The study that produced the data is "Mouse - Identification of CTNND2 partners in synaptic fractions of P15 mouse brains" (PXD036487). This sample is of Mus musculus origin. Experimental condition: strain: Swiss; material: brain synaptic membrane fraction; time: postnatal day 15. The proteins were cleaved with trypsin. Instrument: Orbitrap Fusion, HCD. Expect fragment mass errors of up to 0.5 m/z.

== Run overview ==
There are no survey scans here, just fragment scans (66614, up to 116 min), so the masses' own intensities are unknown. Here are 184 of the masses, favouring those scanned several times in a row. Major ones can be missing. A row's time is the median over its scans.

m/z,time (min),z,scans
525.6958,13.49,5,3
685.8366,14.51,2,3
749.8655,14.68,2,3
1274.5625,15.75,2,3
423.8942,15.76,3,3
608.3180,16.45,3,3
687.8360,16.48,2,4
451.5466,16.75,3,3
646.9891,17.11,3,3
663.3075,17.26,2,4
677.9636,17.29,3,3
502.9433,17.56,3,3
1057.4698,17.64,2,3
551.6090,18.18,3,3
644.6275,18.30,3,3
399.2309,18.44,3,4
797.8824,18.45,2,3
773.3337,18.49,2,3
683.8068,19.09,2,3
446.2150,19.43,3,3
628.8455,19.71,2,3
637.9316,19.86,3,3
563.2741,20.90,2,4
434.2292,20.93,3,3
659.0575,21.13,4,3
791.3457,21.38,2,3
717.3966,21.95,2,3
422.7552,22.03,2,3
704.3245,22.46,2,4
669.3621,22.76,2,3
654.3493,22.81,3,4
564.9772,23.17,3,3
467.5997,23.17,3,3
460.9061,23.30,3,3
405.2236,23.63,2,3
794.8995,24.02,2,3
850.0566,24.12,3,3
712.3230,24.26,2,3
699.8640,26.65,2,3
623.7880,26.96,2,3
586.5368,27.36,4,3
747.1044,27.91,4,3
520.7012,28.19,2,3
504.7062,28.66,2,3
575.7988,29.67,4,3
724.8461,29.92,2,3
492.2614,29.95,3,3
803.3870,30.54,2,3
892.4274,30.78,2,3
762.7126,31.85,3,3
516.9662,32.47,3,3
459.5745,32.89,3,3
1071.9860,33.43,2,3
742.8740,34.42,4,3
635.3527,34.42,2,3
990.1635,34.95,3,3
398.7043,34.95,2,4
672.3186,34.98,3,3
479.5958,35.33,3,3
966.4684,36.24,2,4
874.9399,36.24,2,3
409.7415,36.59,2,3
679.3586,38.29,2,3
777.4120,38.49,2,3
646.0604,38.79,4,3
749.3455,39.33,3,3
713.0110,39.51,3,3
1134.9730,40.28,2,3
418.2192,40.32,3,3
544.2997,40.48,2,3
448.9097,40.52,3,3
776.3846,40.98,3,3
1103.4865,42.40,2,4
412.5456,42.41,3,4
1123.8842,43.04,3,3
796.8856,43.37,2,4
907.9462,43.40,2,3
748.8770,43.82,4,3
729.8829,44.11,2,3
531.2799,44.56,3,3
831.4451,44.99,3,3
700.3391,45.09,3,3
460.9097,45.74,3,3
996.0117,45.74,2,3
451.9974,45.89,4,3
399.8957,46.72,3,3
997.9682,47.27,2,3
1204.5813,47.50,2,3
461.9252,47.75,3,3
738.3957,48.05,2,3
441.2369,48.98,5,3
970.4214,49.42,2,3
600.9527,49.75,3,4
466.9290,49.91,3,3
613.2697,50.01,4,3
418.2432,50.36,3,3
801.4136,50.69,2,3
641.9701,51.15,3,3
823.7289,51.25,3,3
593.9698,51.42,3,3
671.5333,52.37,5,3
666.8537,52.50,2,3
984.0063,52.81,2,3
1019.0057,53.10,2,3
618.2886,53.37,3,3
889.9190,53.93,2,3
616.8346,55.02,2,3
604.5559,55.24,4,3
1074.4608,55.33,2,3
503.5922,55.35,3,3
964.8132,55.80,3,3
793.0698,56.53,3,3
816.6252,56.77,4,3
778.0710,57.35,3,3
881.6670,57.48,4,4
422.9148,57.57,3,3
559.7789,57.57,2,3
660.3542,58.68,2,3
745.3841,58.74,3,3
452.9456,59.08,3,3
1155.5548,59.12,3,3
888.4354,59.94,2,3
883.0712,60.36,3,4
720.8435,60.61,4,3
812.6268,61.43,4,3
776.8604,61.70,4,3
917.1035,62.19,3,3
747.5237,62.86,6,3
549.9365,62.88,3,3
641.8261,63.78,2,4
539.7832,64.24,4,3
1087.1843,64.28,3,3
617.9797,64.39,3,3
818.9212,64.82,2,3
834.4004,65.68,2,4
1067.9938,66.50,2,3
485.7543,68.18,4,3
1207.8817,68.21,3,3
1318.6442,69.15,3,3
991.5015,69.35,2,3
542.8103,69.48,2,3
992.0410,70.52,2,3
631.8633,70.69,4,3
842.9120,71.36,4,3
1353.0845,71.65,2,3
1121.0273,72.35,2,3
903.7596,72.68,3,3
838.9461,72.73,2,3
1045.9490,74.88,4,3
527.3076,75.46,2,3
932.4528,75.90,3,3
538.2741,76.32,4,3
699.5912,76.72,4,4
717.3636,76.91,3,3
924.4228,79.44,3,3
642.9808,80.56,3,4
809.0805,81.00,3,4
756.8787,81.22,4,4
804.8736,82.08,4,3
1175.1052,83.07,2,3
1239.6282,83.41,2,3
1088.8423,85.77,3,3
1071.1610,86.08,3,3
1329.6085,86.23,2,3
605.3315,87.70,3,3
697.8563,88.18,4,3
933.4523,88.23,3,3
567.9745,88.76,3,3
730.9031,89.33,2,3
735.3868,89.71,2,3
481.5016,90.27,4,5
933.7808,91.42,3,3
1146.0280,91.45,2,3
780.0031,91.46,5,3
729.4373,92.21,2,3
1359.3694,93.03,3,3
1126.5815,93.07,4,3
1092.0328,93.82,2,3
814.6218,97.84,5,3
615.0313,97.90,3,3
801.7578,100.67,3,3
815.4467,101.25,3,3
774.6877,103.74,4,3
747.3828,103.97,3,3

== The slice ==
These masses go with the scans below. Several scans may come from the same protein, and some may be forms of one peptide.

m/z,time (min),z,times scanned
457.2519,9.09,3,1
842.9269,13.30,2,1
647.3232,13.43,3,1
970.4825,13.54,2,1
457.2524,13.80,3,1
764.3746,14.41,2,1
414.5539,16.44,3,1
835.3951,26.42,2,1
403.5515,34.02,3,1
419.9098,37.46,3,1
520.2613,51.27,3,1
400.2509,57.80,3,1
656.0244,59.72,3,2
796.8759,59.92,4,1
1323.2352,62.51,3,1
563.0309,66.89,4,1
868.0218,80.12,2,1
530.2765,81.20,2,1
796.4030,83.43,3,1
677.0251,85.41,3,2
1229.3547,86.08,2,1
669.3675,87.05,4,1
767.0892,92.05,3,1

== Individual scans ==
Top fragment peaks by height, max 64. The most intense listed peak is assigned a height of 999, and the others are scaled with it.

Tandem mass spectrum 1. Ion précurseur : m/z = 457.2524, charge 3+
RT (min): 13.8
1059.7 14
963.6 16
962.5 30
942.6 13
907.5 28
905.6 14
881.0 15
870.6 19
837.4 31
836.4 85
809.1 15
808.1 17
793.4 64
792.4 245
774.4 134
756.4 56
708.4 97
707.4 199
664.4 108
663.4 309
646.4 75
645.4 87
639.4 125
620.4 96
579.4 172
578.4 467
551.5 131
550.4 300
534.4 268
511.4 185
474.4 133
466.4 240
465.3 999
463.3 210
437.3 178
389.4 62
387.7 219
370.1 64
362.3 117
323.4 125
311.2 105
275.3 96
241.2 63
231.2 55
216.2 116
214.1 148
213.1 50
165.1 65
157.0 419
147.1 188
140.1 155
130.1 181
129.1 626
Peaks accounted for:
ion	m/z
y1	147.1
y2	275.3
y3	362.3
y4	463.3
y5	534.4
y6	663.4
y7	792.4
y8	905.6
y9	962.5
y10	1059.7
b2	214.1
b3	311.2
b5	465.3
b6	578.4
b7	707.4
b8	836.4
b9	907.5
y6-H2O	645.4
y6-H2O++	323.4
y7-H2O	774.4
y7-H2O++	387.7
a1 or y1-H2O	129.1
b5 iso1	466.4
b6 iso1	579.4
y6 iso1	664.4
b7 iso1	708.4
y7 iso1	793.4
b8 iso1	837.4
y9 iso1	963.6
Assignment: RGPPGLEEATSKK
ID confidence: 0.99
From: Ubiquitin carboxyl-terminal hydrolase 19 (Usp19, Q3UJD6)

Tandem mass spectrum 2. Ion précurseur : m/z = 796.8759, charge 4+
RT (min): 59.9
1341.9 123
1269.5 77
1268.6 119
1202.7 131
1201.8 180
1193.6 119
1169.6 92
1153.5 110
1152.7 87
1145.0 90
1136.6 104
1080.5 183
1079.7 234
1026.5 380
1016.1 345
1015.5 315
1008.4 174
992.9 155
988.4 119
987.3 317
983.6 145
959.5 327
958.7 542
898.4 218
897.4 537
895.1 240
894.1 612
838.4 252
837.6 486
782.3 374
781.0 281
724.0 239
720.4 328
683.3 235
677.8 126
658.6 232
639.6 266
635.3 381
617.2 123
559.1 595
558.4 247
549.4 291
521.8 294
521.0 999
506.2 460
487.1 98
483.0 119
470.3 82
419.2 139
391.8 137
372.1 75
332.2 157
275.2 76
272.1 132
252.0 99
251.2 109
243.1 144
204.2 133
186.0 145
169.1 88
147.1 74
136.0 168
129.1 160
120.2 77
Peaks accounted for:
ion	m/z
y1	147.1
y2	204.2
y3	275.2
y4	332.2
y5	419.2
y6	506.2
y7	635.3
y8	782.3
y8++	391.8
y9	897.4
y10	1026.5
y13	1268.6
b11++	724.0
b12++	781.0
b14++	894.1
b15++	958.7
b15+++	639.6
b16++	987.3
b16+++	658.6
b17++	1015.5
b18++	1079.7
b18+++	720.4
b20++	1201.8
y1-H2O	129.1
y2-H2O	186.0
y7-H2O	617.2
y10-H2O	1008.4
y11-H2O	1136.6
b13++ or y23+++	837.6
imm(Y)	136.0
y9 iso1	898.4
y13 iso1	1269.5
Assignment: M[+15.9949]RLEKEIETYHNLLEGGQEDFESSGAGK isolated at M+1
ID confidence: 0.85
From: Keratin, type I cytoskeletal 9 (KRT9, P35527, Homo sapiens) (or a close relative), a common contaminant

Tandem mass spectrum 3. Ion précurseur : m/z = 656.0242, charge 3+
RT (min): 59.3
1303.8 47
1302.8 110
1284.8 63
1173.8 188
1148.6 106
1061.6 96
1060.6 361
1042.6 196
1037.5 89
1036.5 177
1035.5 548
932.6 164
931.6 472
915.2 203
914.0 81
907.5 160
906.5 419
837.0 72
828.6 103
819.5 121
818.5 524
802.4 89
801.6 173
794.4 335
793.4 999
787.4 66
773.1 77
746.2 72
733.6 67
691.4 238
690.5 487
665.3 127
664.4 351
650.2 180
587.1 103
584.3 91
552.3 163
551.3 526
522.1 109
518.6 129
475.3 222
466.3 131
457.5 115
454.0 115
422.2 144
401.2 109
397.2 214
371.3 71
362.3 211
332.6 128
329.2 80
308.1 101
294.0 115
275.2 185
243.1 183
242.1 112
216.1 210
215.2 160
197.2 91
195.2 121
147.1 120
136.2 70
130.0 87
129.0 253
Peaks accounted for:
ion	m/z
y1	147.1
y2	275.2
y3	362.3
y4	475.3
y6	690.5
y7	818.5
y8	931.6
y8++	466.3
y9	1060.6
y10	1173.8
y11	1302.8
y13++	773.1
y14++	837.0
y16++	915.2
b2	195.2
b4	422.2
b5	551.3
b6	664.4
b6++	332.6
b7	793.4
b7++	397.2
b8	906.5
b8++	454.0
b9	1035.5
b9++	518.6
b10	1148.6
y7-NH3	801.6
y9-H2O	1042.6
y11-H2O	1284.8
y8-H2O++ or y4-H2O	457.5
precursor-H2O+++	650.2
b5 iso1	552.3
b6 iso1	665.3
y6 iso1	691.4
b7 iso1	794.4
y7-NH3 iso1	802.4
y7 iso1	819.5
b8 iso1	907.5
y8 iso1	932.6
b9 iso1	1036.5
y9 iso1	1061.6
y11 iso1	1303.8
Assignment: HGVQELEIELQSQLSKK
ID confidence: 0.99
From: Keratin, type I cytoskeletal 9 (KRT9, P35527, Homo sapiens) (or a close relative), a common contaminant

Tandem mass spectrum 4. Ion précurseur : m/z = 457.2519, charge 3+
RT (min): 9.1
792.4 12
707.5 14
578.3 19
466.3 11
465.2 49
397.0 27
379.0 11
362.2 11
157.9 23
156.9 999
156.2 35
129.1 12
The same precursor as scan 1, but 5 min earlier. Shared peaks include that scan's b5, b6, b7 and y7.
Peaks accounted for:
ion	m/z
y7	792.4
y7++	397.0
b3++	156.2
b5	465.2
b6	578.3
b7	707.5
b5 iso1	466.3
Assignment: RGPPGLEEATSKK
ID confidence: 0.90
From: Ubiquitin carboxyl-terminal hydrolase 19 (Usp19, Q3UJD6)

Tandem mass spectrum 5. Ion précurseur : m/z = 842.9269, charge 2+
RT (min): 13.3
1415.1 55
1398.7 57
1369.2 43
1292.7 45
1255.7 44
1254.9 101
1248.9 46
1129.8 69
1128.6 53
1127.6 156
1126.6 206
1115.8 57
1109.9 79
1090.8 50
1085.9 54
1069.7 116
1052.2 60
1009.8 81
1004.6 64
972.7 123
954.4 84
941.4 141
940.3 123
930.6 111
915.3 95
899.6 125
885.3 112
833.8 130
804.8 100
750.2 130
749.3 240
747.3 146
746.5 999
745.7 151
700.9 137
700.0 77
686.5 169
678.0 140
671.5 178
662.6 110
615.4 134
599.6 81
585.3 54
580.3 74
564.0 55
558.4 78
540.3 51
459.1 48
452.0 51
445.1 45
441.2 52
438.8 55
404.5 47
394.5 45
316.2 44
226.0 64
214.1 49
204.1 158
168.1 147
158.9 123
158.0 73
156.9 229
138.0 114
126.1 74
Peaks accounted for:
ion	m/z
y7	686.5
y10	972.7
y11	1069.7
y12++	564.0
y13++	599.6
y14	1254.9
y15++	671.5
y16	1398.7
y16++	700.0
y17++	749.3
y15-H2O++	662.6
b7-H2O	540.3
b16-H2O	1292.7
b18-H2O++	746.5
b8 or y6	615.4
b14 or y12	1126.6
precursor-H2O++	833.8
y14 iso1	1255.7
Assignment: GEVGSGAGPGTQAGPSAKR isolated at M+1
ID confidence: 0.99
From: Ubiquitin carboxyl-terminal hydrolase 19 (Usp19, Q3UJD6)

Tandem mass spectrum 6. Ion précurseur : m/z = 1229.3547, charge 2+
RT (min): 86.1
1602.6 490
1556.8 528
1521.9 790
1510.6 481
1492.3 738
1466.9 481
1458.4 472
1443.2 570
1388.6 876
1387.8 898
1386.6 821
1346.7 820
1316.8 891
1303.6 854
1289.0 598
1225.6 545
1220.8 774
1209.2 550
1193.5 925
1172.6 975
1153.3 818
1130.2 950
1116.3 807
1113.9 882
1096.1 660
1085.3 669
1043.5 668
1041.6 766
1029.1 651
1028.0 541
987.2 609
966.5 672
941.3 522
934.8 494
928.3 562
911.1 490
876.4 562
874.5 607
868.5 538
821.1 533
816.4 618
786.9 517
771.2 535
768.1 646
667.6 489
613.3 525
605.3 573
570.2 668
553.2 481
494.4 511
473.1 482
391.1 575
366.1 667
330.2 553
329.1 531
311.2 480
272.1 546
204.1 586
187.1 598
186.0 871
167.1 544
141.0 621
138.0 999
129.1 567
Peaks accounted for: -
Assignment: unidentified

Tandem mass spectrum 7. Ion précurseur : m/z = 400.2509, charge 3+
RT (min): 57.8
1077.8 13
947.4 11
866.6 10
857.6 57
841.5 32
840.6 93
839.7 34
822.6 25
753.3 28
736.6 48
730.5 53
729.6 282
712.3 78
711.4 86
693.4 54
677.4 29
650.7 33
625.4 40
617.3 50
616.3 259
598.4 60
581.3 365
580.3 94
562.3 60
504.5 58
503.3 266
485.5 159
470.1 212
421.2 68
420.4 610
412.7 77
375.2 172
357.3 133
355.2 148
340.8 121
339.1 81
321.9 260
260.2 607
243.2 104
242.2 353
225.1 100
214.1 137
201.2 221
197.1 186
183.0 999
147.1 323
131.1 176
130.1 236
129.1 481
Peaks accounted for:
ion	m/z
y1	147.1
y2	260.2
y3	375.2
y4	503.3
y5	616.3
y6	729.6
y7	857.6
b7++	412.7
y1-H2O	129.1
y2-H2O	242.2
y5-H2O	598.4
y7-H2O++	420.4
a2	201.2
y9+++ or y3-H2O	357.3
b8++ or b4	470.1
y5 iso1	617.3
y6 iso1	730.5
Assignment: EVIQILKDLK
ID confidence: 0.99
From: Sodium/calcium exchanger 2 (Slc8a2, Q8K596)

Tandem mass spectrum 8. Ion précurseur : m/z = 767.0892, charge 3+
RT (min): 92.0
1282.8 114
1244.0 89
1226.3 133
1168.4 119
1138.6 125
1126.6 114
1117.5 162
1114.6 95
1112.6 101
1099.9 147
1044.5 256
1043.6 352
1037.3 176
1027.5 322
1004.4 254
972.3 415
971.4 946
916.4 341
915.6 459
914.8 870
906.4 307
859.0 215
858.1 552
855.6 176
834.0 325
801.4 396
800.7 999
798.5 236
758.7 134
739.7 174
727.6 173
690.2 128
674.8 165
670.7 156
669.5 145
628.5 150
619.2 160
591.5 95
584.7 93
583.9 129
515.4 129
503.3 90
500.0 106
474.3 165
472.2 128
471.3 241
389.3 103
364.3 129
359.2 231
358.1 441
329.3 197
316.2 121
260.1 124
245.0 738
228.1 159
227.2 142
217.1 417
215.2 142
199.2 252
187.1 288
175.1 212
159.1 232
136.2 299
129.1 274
Peaks accounted for:
ion	m/z
y1	175.1
y4	515.4
y5	628.5
y6	727.6
y6++	364.3
y13++	800.7
y14++	858.1
y15++	914.8
y17++	1027.5
b2	245.0
b3	358.1
b4	471.3
a2	217.1
y8 or y16++	971.4
imm(W)	159.1
Assignment: DELLLDWRQSADEVIVKLR isolated at M+1
ID confidence: 0.99
From: Ubiquitin carboxyl-terminal hydrolase 19 (Usp19, Q3UJD6)

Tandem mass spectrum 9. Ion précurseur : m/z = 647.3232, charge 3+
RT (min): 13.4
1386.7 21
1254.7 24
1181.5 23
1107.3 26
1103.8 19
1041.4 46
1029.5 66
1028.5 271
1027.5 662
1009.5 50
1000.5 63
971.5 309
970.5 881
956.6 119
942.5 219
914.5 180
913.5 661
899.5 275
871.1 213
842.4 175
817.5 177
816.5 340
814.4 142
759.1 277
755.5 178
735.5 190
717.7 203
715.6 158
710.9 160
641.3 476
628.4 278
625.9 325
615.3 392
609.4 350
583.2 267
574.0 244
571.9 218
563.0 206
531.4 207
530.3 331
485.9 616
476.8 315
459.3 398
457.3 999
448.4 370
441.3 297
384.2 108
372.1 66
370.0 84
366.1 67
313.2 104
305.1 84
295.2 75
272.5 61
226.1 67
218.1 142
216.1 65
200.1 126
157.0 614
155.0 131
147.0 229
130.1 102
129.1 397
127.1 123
Peaks accounted for:
ion	m/z
y1	147.0
y2	218.1
y3	305.1
y5	459.3
y6	530.3
y9	816.5
y10	913.5
y10++	457.3
y20++	871.1
b2	200.1
b8	755.5
b10	899.5
b12	1027.5
b13++	563.0
b14	1181.5
y4-H2O	384.2
y5-H2O	441.3
b12-H2O	1009.5
a9	814.4
a15	1254.7
y1-H2O or b3++	129.1
b11-H2O++ or y11-H2O++	476.8
y11++ or b11++	485.9
b9 or y19++	842.4
y11 or b11	970.5
y9 iso1	817.5
y10 iso1	914.5
b12 iso1	1028.5
Assignment: AQGRGEVGSGAGPGTQAGPSAK
ID confidence: 0.99
From: Ubiquitin carboxyl-terminal hydrolase 19 (Usp19, Q3UJD6)

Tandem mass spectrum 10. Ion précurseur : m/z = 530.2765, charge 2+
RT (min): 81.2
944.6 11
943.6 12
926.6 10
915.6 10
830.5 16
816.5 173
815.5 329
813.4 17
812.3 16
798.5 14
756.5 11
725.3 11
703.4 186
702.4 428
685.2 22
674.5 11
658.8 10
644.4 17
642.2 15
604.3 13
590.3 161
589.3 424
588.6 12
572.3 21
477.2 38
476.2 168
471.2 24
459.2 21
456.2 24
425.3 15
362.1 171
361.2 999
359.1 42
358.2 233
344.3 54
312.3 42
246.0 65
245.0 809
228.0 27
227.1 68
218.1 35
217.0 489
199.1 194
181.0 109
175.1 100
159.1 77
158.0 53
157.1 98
Peaks accounted for:
ion	m/z
y1	175.1
y2	361.2
y3	476.2
y4	589.3
y5	702.4
y6	815.5
b2	245.0
b3	358.2
b4	471.2
y1-H2O	157.1
y2-NH3	344.3
y3-NH3	459.2
y4-NH3	572.3
b2-H2O	227.1
a2	217.0
imm(W)	159.1
b3 iso1	359.1
y2 iso1	362.1
y3 iso1	477.2
y4 iso1	590.3
y5 iso1	703.4
y6 iso1	816.5
Assignment: DELLLDWR
ID confidence: 0.99
From: Ubiquitin carboxyl-terminal hydrolase 19 (Usp19, Q3UJD6)

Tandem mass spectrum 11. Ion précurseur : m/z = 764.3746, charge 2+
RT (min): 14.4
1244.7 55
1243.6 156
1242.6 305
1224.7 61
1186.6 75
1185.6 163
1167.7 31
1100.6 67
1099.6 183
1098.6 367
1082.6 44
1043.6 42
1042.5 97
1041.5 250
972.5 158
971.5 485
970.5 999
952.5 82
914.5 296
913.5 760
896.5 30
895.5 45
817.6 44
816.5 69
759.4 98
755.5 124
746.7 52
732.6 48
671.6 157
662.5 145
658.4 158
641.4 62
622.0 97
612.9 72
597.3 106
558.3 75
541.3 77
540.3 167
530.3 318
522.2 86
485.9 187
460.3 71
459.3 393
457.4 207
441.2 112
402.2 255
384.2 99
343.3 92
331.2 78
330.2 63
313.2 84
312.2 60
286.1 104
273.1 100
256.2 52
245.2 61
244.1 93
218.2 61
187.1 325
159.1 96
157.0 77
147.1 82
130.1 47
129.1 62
Against scan 9, this peptide measures about 412.21 Da lighter. Shared peaks include scan 9's y1, y2, y5, y6, y9, y10 and y10++. Shifted by that mass: scan 9's b8 to 343.3 (b4 here).
Peaks accounted for:
ion	m/z
y1	147.1
y2	218.2
y4	402.2
y5	459.3
y6	530.3
y7	658.4
y8	759.4
y9	816.5
y10	913.5
y10++	457.4
y11	970.5
y11++	485.9
y12	1041.5
y13	1098.6
y14	1185.6
y15	1242.6
y15++	622.0
y16++	671.6
b2	187.1
b3	286.1
b4	343.3
b7	558.3
y1-H2O	129.1
y4-H2O	384.2
y5-H2O	441.2
y7-NH3	641.4
y10-H2O	895.5
y11-H2O	952.5
y14-H2O	1167.7
y15-H2O	1224.7
y16-H2O++	662.5
b7-H2O	540.3
b8-H2O	597.3
a2	159.1
precursor-H2O++	755.5
y5 iso1	460.3
b7-H2O iso1	541.3
y9 iso1	817.6
y10 iso1	914.5
y11 iso1	971.5
y12 iso1	1042.5
y13 iso1	1099.6
y14 iso1	1186.6
y15 iso1	1243.6
Assignment: GEVGSGAGPGTQAGPSAK
ID confidence: 0.99
From: Ubiquitin carboxyl-terminal hydrolase 19 (Usp19, Q3UJD6)

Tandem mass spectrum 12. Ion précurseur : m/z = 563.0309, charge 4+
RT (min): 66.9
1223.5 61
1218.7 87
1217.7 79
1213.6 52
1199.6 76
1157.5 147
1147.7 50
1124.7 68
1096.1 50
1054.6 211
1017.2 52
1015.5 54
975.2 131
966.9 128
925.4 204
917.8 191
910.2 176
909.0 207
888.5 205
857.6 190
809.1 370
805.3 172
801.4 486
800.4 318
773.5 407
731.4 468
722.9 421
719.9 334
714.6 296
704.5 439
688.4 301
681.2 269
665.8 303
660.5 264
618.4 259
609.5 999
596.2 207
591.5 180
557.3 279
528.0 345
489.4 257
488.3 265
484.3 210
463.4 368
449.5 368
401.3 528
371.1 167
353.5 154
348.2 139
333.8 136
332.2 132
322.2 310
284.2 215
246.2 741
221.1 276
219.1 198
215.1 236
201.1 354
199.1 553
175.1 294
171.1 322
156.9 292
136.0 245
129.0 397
Peaks accounted for:
ion	m/z
y1	175.1
y2	246.2
y5	618.4
y6	731.4
y8	925.4
y8++	463.4
y9	1054.6
y9++	528.0
y10	1217.7
y10++	609.5
y11++	665.8
y12++	722.9
y13++	773.5
y14++	809.1
y16++	917.8
b2	171.1
b3	284.2
b7	704.5
b8	805.3
y10-H2O	1199.6
y16-H2O++	909.0
b5-H2O	484.3
b10-NH3	1015.5
imm(Y)	136.0
Assignment: IGLMSMATNLYEGHIEKDAR
ID confidence: 0.99
From: Microtubule-associated serine/threonine-protein kinase 3 (Mast3, Q3U214)

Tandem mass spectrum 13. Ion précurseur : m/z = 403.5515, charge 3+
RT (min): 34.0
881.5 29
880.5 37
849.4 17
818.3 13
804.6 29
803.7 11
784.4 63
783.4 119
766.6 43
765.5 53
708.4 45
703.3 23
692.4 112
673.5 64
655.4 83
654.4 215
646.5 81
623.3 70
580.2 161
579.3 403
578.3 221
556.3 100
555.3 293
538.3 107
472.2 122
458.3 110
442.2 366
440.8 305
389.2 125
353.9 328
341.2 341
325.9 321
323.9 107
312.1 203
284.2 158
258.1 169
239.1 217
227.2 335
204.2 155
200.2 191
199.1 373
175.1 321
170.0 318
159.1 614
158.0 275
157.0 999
Peaks accounted for:
ion	m/z
y2	204.2
y3	341.2
y4	442.2
y7	783.4
y8	880.5
y8++	440.8
b2	258.1
y5-NH3	538.3
y7-H2O	765.5
b5 or y5	555.3
y6 or b6	654.4
imm(W)	159.1
y7 iso1	784.4
Assignment: WAAPEVITHGK
ID confidence: 0.99
From: Ephrin type-B receptor 6 (Ephb6, O08644)

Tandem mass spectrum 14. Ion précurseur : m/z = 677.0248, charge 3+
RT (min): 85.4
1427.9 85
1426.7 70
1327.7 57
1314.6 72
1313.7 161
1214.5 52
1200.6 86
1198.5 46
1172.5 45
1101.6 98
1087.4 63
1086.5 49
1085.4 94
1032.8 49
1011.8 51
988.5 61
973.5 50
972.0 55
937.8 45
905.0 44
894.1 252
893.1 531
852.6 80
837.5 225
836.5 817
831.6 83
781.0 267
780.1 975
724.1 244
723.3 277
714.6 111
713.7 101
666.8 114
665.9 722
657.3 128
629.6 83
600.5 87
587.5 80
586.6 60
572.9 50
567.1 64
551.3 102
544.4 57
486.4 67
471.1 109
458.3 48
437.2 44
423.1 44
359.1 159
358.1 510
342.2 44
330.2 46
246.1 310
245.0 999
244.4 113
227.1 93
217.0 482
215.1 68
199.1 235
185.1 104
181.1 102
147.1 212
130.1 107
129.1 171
Relative to scan 10, this peptide measures about 969.51 Da heavier. Recurring here: scan 10's b2, b3 and b4.
Peaks accounted for:
ion	m/z
y1	147.1
y2	246.1
y4	458.3
y5	587.5
y9	988.5
y10++	572.9
y11++	665.9
y12++	723.3
y13++	780.1
y14++	836.5
y15++	893.1
b2	245.0
b3	358.1
b4	471.1
b11	1327.7
y3-NH3	342.2
a2	217.0
a3	330.2
y11-NH3++ or y11-H2O++	657.3
Assignment: DELLLDWRQSADEVIVK
ID confidence: 0.99
From: Ubiquitin carboxyl-terminal hydrolase 19 (Usp19, Q3UJD6)

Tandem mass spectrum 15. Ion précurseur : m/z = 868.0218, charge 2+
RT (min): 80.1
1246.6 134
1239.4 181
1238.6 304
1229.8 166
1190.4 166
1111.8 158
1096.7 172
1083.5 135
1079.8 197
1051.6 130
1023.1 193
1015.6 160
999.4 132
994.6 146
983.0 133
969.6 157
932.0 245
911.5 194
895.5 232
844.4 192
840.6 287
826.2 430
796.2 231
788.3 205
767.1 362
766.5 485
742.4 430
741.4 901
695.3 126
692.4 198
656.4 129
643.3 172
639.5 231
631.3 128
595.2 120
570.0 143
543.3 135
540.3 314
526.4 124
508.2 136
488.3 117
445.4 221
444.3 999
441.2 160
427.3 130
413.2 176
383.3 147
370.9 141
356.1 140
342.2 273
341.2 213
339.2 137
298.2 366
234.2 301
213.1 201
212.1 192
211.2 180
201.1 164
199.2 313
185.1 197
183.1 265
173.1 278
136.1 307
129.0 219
Peaks accounted for:
ion	m/z
y2	234.2
y4	444.3
y7	741.4
y8	840.6
y10	1096.7
b2	199.2
b3	298.2
b5	540.3
b6	639.5
b7	767.1
b8	895.5
b9	994.6
y1-H2O	129.0
y4-NH3	427.3
a4	383.3
y4 iso1	445.4
y7 iso1	742.4
Assignment: VVVLEVQQVPSIPISK
ID confidence: 0.99
From: a variant or close relative of Ubiquitin carboxyl-terminal hydrolase 19 (Usp19, Q3UJD6)

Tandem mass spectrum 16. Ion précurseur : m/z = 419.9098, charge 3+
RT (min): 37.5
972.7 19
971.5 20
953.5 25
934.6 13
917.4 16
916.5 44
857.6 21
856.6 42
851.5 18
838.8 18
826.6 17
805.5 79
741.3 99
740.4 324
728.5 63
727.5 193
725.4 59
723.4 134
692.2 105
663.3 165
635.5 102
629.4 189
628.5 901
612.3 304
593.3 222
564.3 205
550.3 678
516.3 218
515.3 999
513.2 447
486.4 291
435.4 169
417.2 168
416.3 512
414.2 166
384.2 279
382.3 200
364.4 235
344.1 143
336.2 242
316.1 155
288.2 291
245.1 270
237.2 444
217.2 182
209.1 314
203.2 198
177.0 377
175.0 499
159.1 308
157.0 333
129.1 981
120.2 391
Peaks accounted for:
ion	m/z
y1	175.0
y2	288.2
y3	416.3
y4	515.3
y5	628.5
y6	727.5
y6++	364.4
y7	856.6
y8	971.5
y8++	486.4
b6++	316.1
y1-H2O	157.0
b4-H2O	384.2
b6-H2O	612.3
b7-H2O	725.4
precursor-H2O+++	414.2
y3 iso1	417.2
y4 iso1	516.3
y5 iso1	629.4
y6 iso1	728.5
y7 iso1	857.6
Assignment: QSADEVIVKLR
ID confidence: 0.99
From: Ubiquitin carboxyl-terminal hydrolase 19 (Usp19, Q3UJD6)

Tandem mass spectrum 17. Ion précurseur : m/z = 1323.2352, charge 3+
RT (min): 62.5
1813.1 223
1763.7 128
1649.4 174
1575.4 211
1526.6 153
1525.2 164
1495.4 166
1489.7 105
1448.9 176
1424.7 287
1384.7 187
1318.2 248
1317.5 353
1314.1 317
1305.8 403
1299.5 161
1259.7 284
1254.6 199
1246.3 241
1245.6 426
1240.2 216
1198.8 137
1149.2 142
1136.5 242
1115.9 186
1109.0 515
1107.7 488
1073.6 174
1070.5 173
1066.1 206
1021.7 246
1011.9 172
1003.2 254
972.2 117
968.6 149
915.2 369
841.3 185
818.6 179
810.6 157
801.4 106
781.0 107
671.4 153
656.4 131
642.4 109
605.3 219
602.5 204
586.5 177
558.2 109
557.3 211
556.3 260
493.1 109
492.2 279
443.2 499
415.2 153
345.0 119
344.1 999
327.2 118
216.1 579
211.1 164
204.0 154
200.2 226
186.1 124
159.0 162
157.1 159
Peaks accounted for:
ion	m/z
y5	492.2
y6	605.3
y14	1384.7
y27++	1424.7
y29++	1525.2
y31++	1649.4
y33++	1763.7
y34++	1813.1
b2	216.1
b3	344.1
b4	443.2
b6	671.4
y21-H2O++	1070.5
b7-NH3	801.4
a4	415.2
y5 iso1	493.1
Assignment: SQQVNNFTSNDVDMETDHYSN[+0.9840]GVGETSSNGFLNGSSK
ID confidence: 0.65
From: Ran-binding protein 9 (Ranbp9, P69566), if the peptide is right

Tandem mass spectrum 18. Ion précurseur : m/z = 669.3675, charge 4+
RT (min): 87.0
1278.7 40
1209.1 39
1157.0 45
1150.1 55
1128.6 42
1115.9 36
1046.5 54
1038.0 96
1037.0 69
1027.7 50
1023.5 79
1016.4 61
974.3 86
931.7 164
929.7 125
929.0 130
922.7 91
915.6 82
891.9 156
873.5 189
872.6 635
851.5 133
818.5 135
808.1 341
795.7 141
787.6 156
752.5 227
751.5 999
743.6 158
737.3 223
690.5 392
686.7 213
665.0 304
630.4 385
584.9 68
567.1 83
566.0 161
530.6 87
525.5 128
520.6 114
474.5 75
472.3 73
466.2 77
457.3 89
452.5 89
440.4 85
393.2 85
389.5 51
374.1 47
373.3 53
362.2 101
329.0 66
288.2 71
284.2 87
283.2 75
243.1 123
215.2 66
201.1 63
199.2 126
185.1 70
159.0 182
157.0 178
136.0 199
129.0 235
Peaks accounted for:
ion	m/z
y3	362.2
y6	690.5
y7	818.5
y8	931.7
b4	440.4
b8++	452.5
b10++	566.0
b11++	630.4
b13++	751.5
b14++	808.1
b15++	872.6
b16++	929.0
b20++	1157.0
y4-H2O	457.3
b18-H2O++	1027.7
a3	284.2
precursor-H2O++++	665.0
Assignment: E[-18.0106]VTQLRHGVQELEIELQSQLSKK
ID confidence: 0.40
Runners-up: EVT[-18.0106]QLRHGVQELEIELQSQLSKK - 0.35; EVTQLRHGVQE[-18.0106]LEIELQSQLSKK - 0.05
Same sequence; the site is what is uncertain.
From: Keratin, type I cytoskeletal 9 (KRT9, P35527, Homo sapiens) (or a close relative), a common contaminant

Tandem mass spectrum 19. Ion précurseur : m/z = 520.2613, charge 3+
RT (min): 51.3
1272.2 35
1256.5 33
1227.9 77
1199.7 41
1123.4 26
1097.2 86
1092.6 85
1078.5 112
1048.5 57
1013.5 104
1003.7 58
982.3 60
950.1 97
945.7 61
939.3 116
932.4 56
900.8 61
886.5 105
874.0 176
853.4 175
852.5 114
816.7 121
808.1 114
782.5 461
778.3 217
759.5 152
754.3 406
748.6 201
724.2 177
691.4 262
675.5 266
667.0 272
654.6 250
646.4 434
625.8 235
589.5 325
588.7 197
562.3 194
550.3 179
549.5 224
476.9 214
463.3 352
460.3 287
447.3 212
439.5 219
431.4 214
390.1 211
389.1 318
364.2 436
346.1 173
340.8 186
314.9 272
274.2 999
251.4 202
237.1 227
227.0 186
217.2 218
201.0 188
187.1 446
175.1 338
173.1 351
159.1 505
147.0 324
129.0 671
Peaks accounted for:
ion	m/z
y1	175.1
y2	274.2
y6	646.4
y12++	667.0
b3	364.2
b4	463.3
b7	782.5
y10-H2O	1078.5
y3 or y7++	389.1
b9-H2O++ or y13-H2O+++	476.9
y5 or y11-H2O++	589.5
Assignment: LLHVSECMGTVDVR
ID confidence: 0.99
From: Sodium/calcium exchanger 2 (Slc8a2, Q8K596)

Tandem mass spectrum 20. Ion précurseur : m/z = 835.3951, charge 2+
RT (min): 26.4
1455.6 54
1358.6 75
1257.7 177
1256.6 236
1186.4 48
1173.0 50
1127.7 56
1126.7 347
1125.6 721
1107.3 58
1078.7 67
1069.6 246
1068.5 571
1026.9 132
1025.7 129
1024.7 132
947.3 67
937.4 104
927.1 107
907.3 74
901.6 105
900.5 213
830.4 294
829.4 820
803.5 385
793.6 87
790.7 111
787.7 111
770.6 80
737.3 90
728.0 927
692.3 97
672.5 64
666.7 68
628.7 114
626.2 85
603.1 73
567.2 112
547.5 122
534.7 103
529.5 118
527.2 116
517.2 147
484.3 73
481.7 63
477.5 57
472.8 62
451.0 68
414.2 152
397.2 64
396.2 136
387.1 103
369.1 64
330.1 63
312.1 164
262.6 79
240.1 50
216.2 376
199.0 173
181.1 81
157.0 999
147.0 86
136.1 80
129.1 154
Peaks accounted for:
ion	m/z
y1	147.0
y5	517.2
y8	829.4
y9	900.5
y9++	451.0
y11	1068.5
y11++	534.7
y12	1125.6
y13	1256.6
y13++	628.7
y15++	728.0
b2	216.2
b4	414.2
y1-H2O	129.1
b2-NH3	199.0
b4-H2O	396.2
b5-H2O	527.2
y8 iso1	830.4
y9 iso1	901.6
y11 iso1	1069.6
y12 iso1	1126.7
y13 iso1	1257.7
Assignment: TNPTMGPAAPSQGPTDK
ID confidence: 0.99
From: SLIT-ROBO Rho GTPase-activating protein 1 (Srgap1, Q91Z69)

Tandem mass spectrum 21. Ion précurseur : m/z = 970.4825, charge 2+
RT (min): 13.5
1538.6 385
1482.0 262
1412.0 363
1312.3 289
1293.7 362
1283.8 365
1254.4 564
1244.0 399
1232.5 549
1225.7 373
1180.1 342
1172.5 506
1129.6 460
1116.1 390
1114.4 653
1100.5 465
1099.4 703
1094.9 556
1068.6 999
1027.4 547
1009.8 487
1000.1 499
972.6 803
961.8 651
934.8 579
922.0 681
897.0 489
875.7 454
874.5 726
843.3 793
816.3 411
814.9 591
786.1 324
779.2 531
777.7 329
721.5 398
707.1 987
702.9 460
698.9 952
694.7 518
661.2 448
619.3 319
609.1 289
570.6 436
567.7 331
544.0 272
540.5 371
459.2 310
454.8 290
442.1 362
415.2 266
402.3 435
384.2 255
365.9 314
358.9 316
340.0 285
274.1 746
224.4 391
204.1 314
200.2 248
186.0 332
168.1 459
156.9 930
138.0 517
The same neutral mass as scan 9, in a different charge state and at about the same time. Shared peaks include scan 9's b2, b12, y5 and y9.
Peaks accounted for:
ion	m/z
y4	402.3
y5	459.2
y9	816.3
b2	200.2
b12	1027.4
b17	1482.0
b18	1538.6
y4-H2O	384.2
precursor-H2O++	961.8
Assignment: AQGRGEVGSGAGPGTQAGPSAK
ID confidence: 0.90
From: Ubiquitin carboxyl-terminal hydrolase 19 (Usp19, Q3UJD6)

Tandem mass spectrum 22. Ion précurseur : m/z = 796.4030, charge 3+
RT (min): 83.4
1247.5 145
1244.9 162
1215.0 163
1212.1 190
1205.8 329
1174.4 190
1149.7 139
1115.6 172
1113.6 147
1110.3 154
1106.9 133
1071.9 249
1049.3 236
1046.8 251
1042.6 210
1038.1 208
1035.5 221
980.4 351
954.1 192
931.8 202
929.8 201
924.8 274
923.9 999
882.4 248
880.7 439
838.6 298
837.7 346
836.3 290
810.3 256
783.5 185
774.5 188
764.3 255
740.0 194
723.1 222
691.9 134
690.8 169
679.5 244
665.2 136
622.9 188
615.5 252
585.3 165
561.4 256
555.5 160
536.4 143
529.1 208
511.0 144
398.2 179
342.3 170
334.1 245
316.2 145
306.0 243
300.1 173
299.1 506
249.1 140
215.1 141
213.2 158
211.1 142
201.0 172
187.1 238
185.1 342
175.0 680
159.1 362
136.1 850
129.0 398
Peaks accounted for: -
Assignment: not identified

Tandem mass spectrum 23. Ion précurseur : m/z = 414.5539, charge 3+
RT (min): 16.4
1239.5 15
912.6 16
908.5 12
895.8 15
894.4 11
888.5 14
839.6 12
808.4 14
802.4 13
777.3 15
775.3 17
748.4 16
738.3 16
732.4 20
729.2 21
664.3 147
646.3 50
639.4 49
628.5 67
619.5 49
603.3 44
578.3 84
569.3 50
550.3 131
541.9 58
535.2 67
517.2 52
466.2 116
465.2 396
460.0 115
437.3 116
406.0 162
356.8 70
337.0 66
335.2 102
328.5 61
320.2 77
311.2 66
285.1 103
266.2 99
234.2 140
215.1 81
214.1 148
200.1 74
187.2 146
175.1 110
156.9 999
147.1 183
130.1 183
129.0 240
Relative to scan 4, this peptide measures about 128.09 Da lighter. Recurring here: that scan's b5 and b6. Moved by the same mass: that scan's y7 to 664.3 (y6 here).
Peaks accounted for:
ion	m/z
y1	147.1
y2	234.2
y3	335.2
y4	406.0
y5	535.2
y6	664.3
y7	777.3
b2	214.1
b3	311.2
b5	465.2
b6	578.3
y5-H2O	517.2
y6-H2O	646.3
a5	437.3
a6	550.3
a1 or y1-H2O	129.0
Assignment: RGPPGLEEATSK
ID confidence: 0.99
From: Ubiquitin carboxyl-terminal hydrolase 19 (Usp19, Q3UJD6)

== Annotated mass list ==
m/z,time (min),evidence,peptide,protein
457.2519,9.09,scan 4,RGPPGLEEATSKK,Usp19
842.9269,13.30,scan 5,GEVGSGAGPGTQAGPSAKR isolated at M+1,Usp19
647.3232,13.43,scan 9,AQGRGEVGSGAGPGTQAGPSAK,Usp19
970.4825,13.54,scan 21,AQGRGEVGSGAGPGTQAGPSAK,Usp19
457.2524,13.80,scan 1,RGPPGLEEATSKK,Usp19
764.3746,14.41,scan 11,GEVGSGAGPGTQAGPSAK,Usp19
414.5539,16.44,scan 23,RGPPGLEEATSK,Usp19
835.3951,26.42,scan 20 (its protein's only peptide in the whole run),TNPTMGPAAPSQGPTDK,Srgap1 (rests on one peptide)
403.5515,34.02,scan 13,WAAPEVITHGK,Ephb6
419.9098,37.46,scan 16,QSADEVIVKLR,Usp19
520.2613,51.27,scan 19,LLHVSECMGTVDVR,Slc8a2
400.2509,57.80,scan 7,EVIQILKDLK,Slc8a2
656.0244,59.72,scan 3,HGVQELEIELQSQLSKK,"KRT9 of Homo sapiens (or a close relative), a contaminant"
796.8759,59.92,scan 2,M[+15.9949]RLEKEIETYHNLLEGGQEDFESSGAGK isolated at M+1,"KRT9 of Homo sapiens (or a close relative), a contaminant"
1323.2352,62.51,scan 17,SQQVNNFTSNDVDMETDHYSN[+0.9840]GVGETSSNGFLNGSSK (uncertain),"Ranbp9, if the peptide is right"
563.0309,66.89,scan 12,IGLMSMATNLYEGHIEKDAR,Mast3
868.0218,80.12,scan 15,VVVLEVQQVPSIPISK,a variant or close relative of Usp19
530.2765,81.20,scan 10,DELLLDWR,Usp19
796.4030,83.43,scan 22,unknown,-
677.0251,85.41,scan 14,DELLLDWRQSADEVIVK,Usp19
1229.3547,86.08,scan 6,unknown,-
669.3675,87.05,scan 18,E[-18.0106]VTQLRHGVQELEIELQSQLSKK (site uncertain),"KRT9 of Homo sapiens (or a close relative), a contaminant"
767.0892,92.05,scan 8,DELLLDWRQSADEVIVKLR isolated at M+1,Usp19

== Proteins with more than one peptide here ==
- Scans 1, 4, 5, 8, 9, 10, 11, 14, 15, 16, 21 and 23: 10 peptides of Ubiquitin carboxyl-terminal hydrolase 19 (Usp19, Q3UJD6) or of its close relatives.
- Scans 2, 3 and 18: 3 peptides of Keratin, type I cytoskeletal 9 (KRT9, P35527, Homo sapiens), a common contaminant. These scans cover residues 369-391 and 445-472 of its 623 residues.
- Scans 7 and 19: 2 peptides of Sodium/calcium exchanger 2 (Slc8a2, Q8K596). These scans cover residues 314-323 and 531-544 of its 921 residues.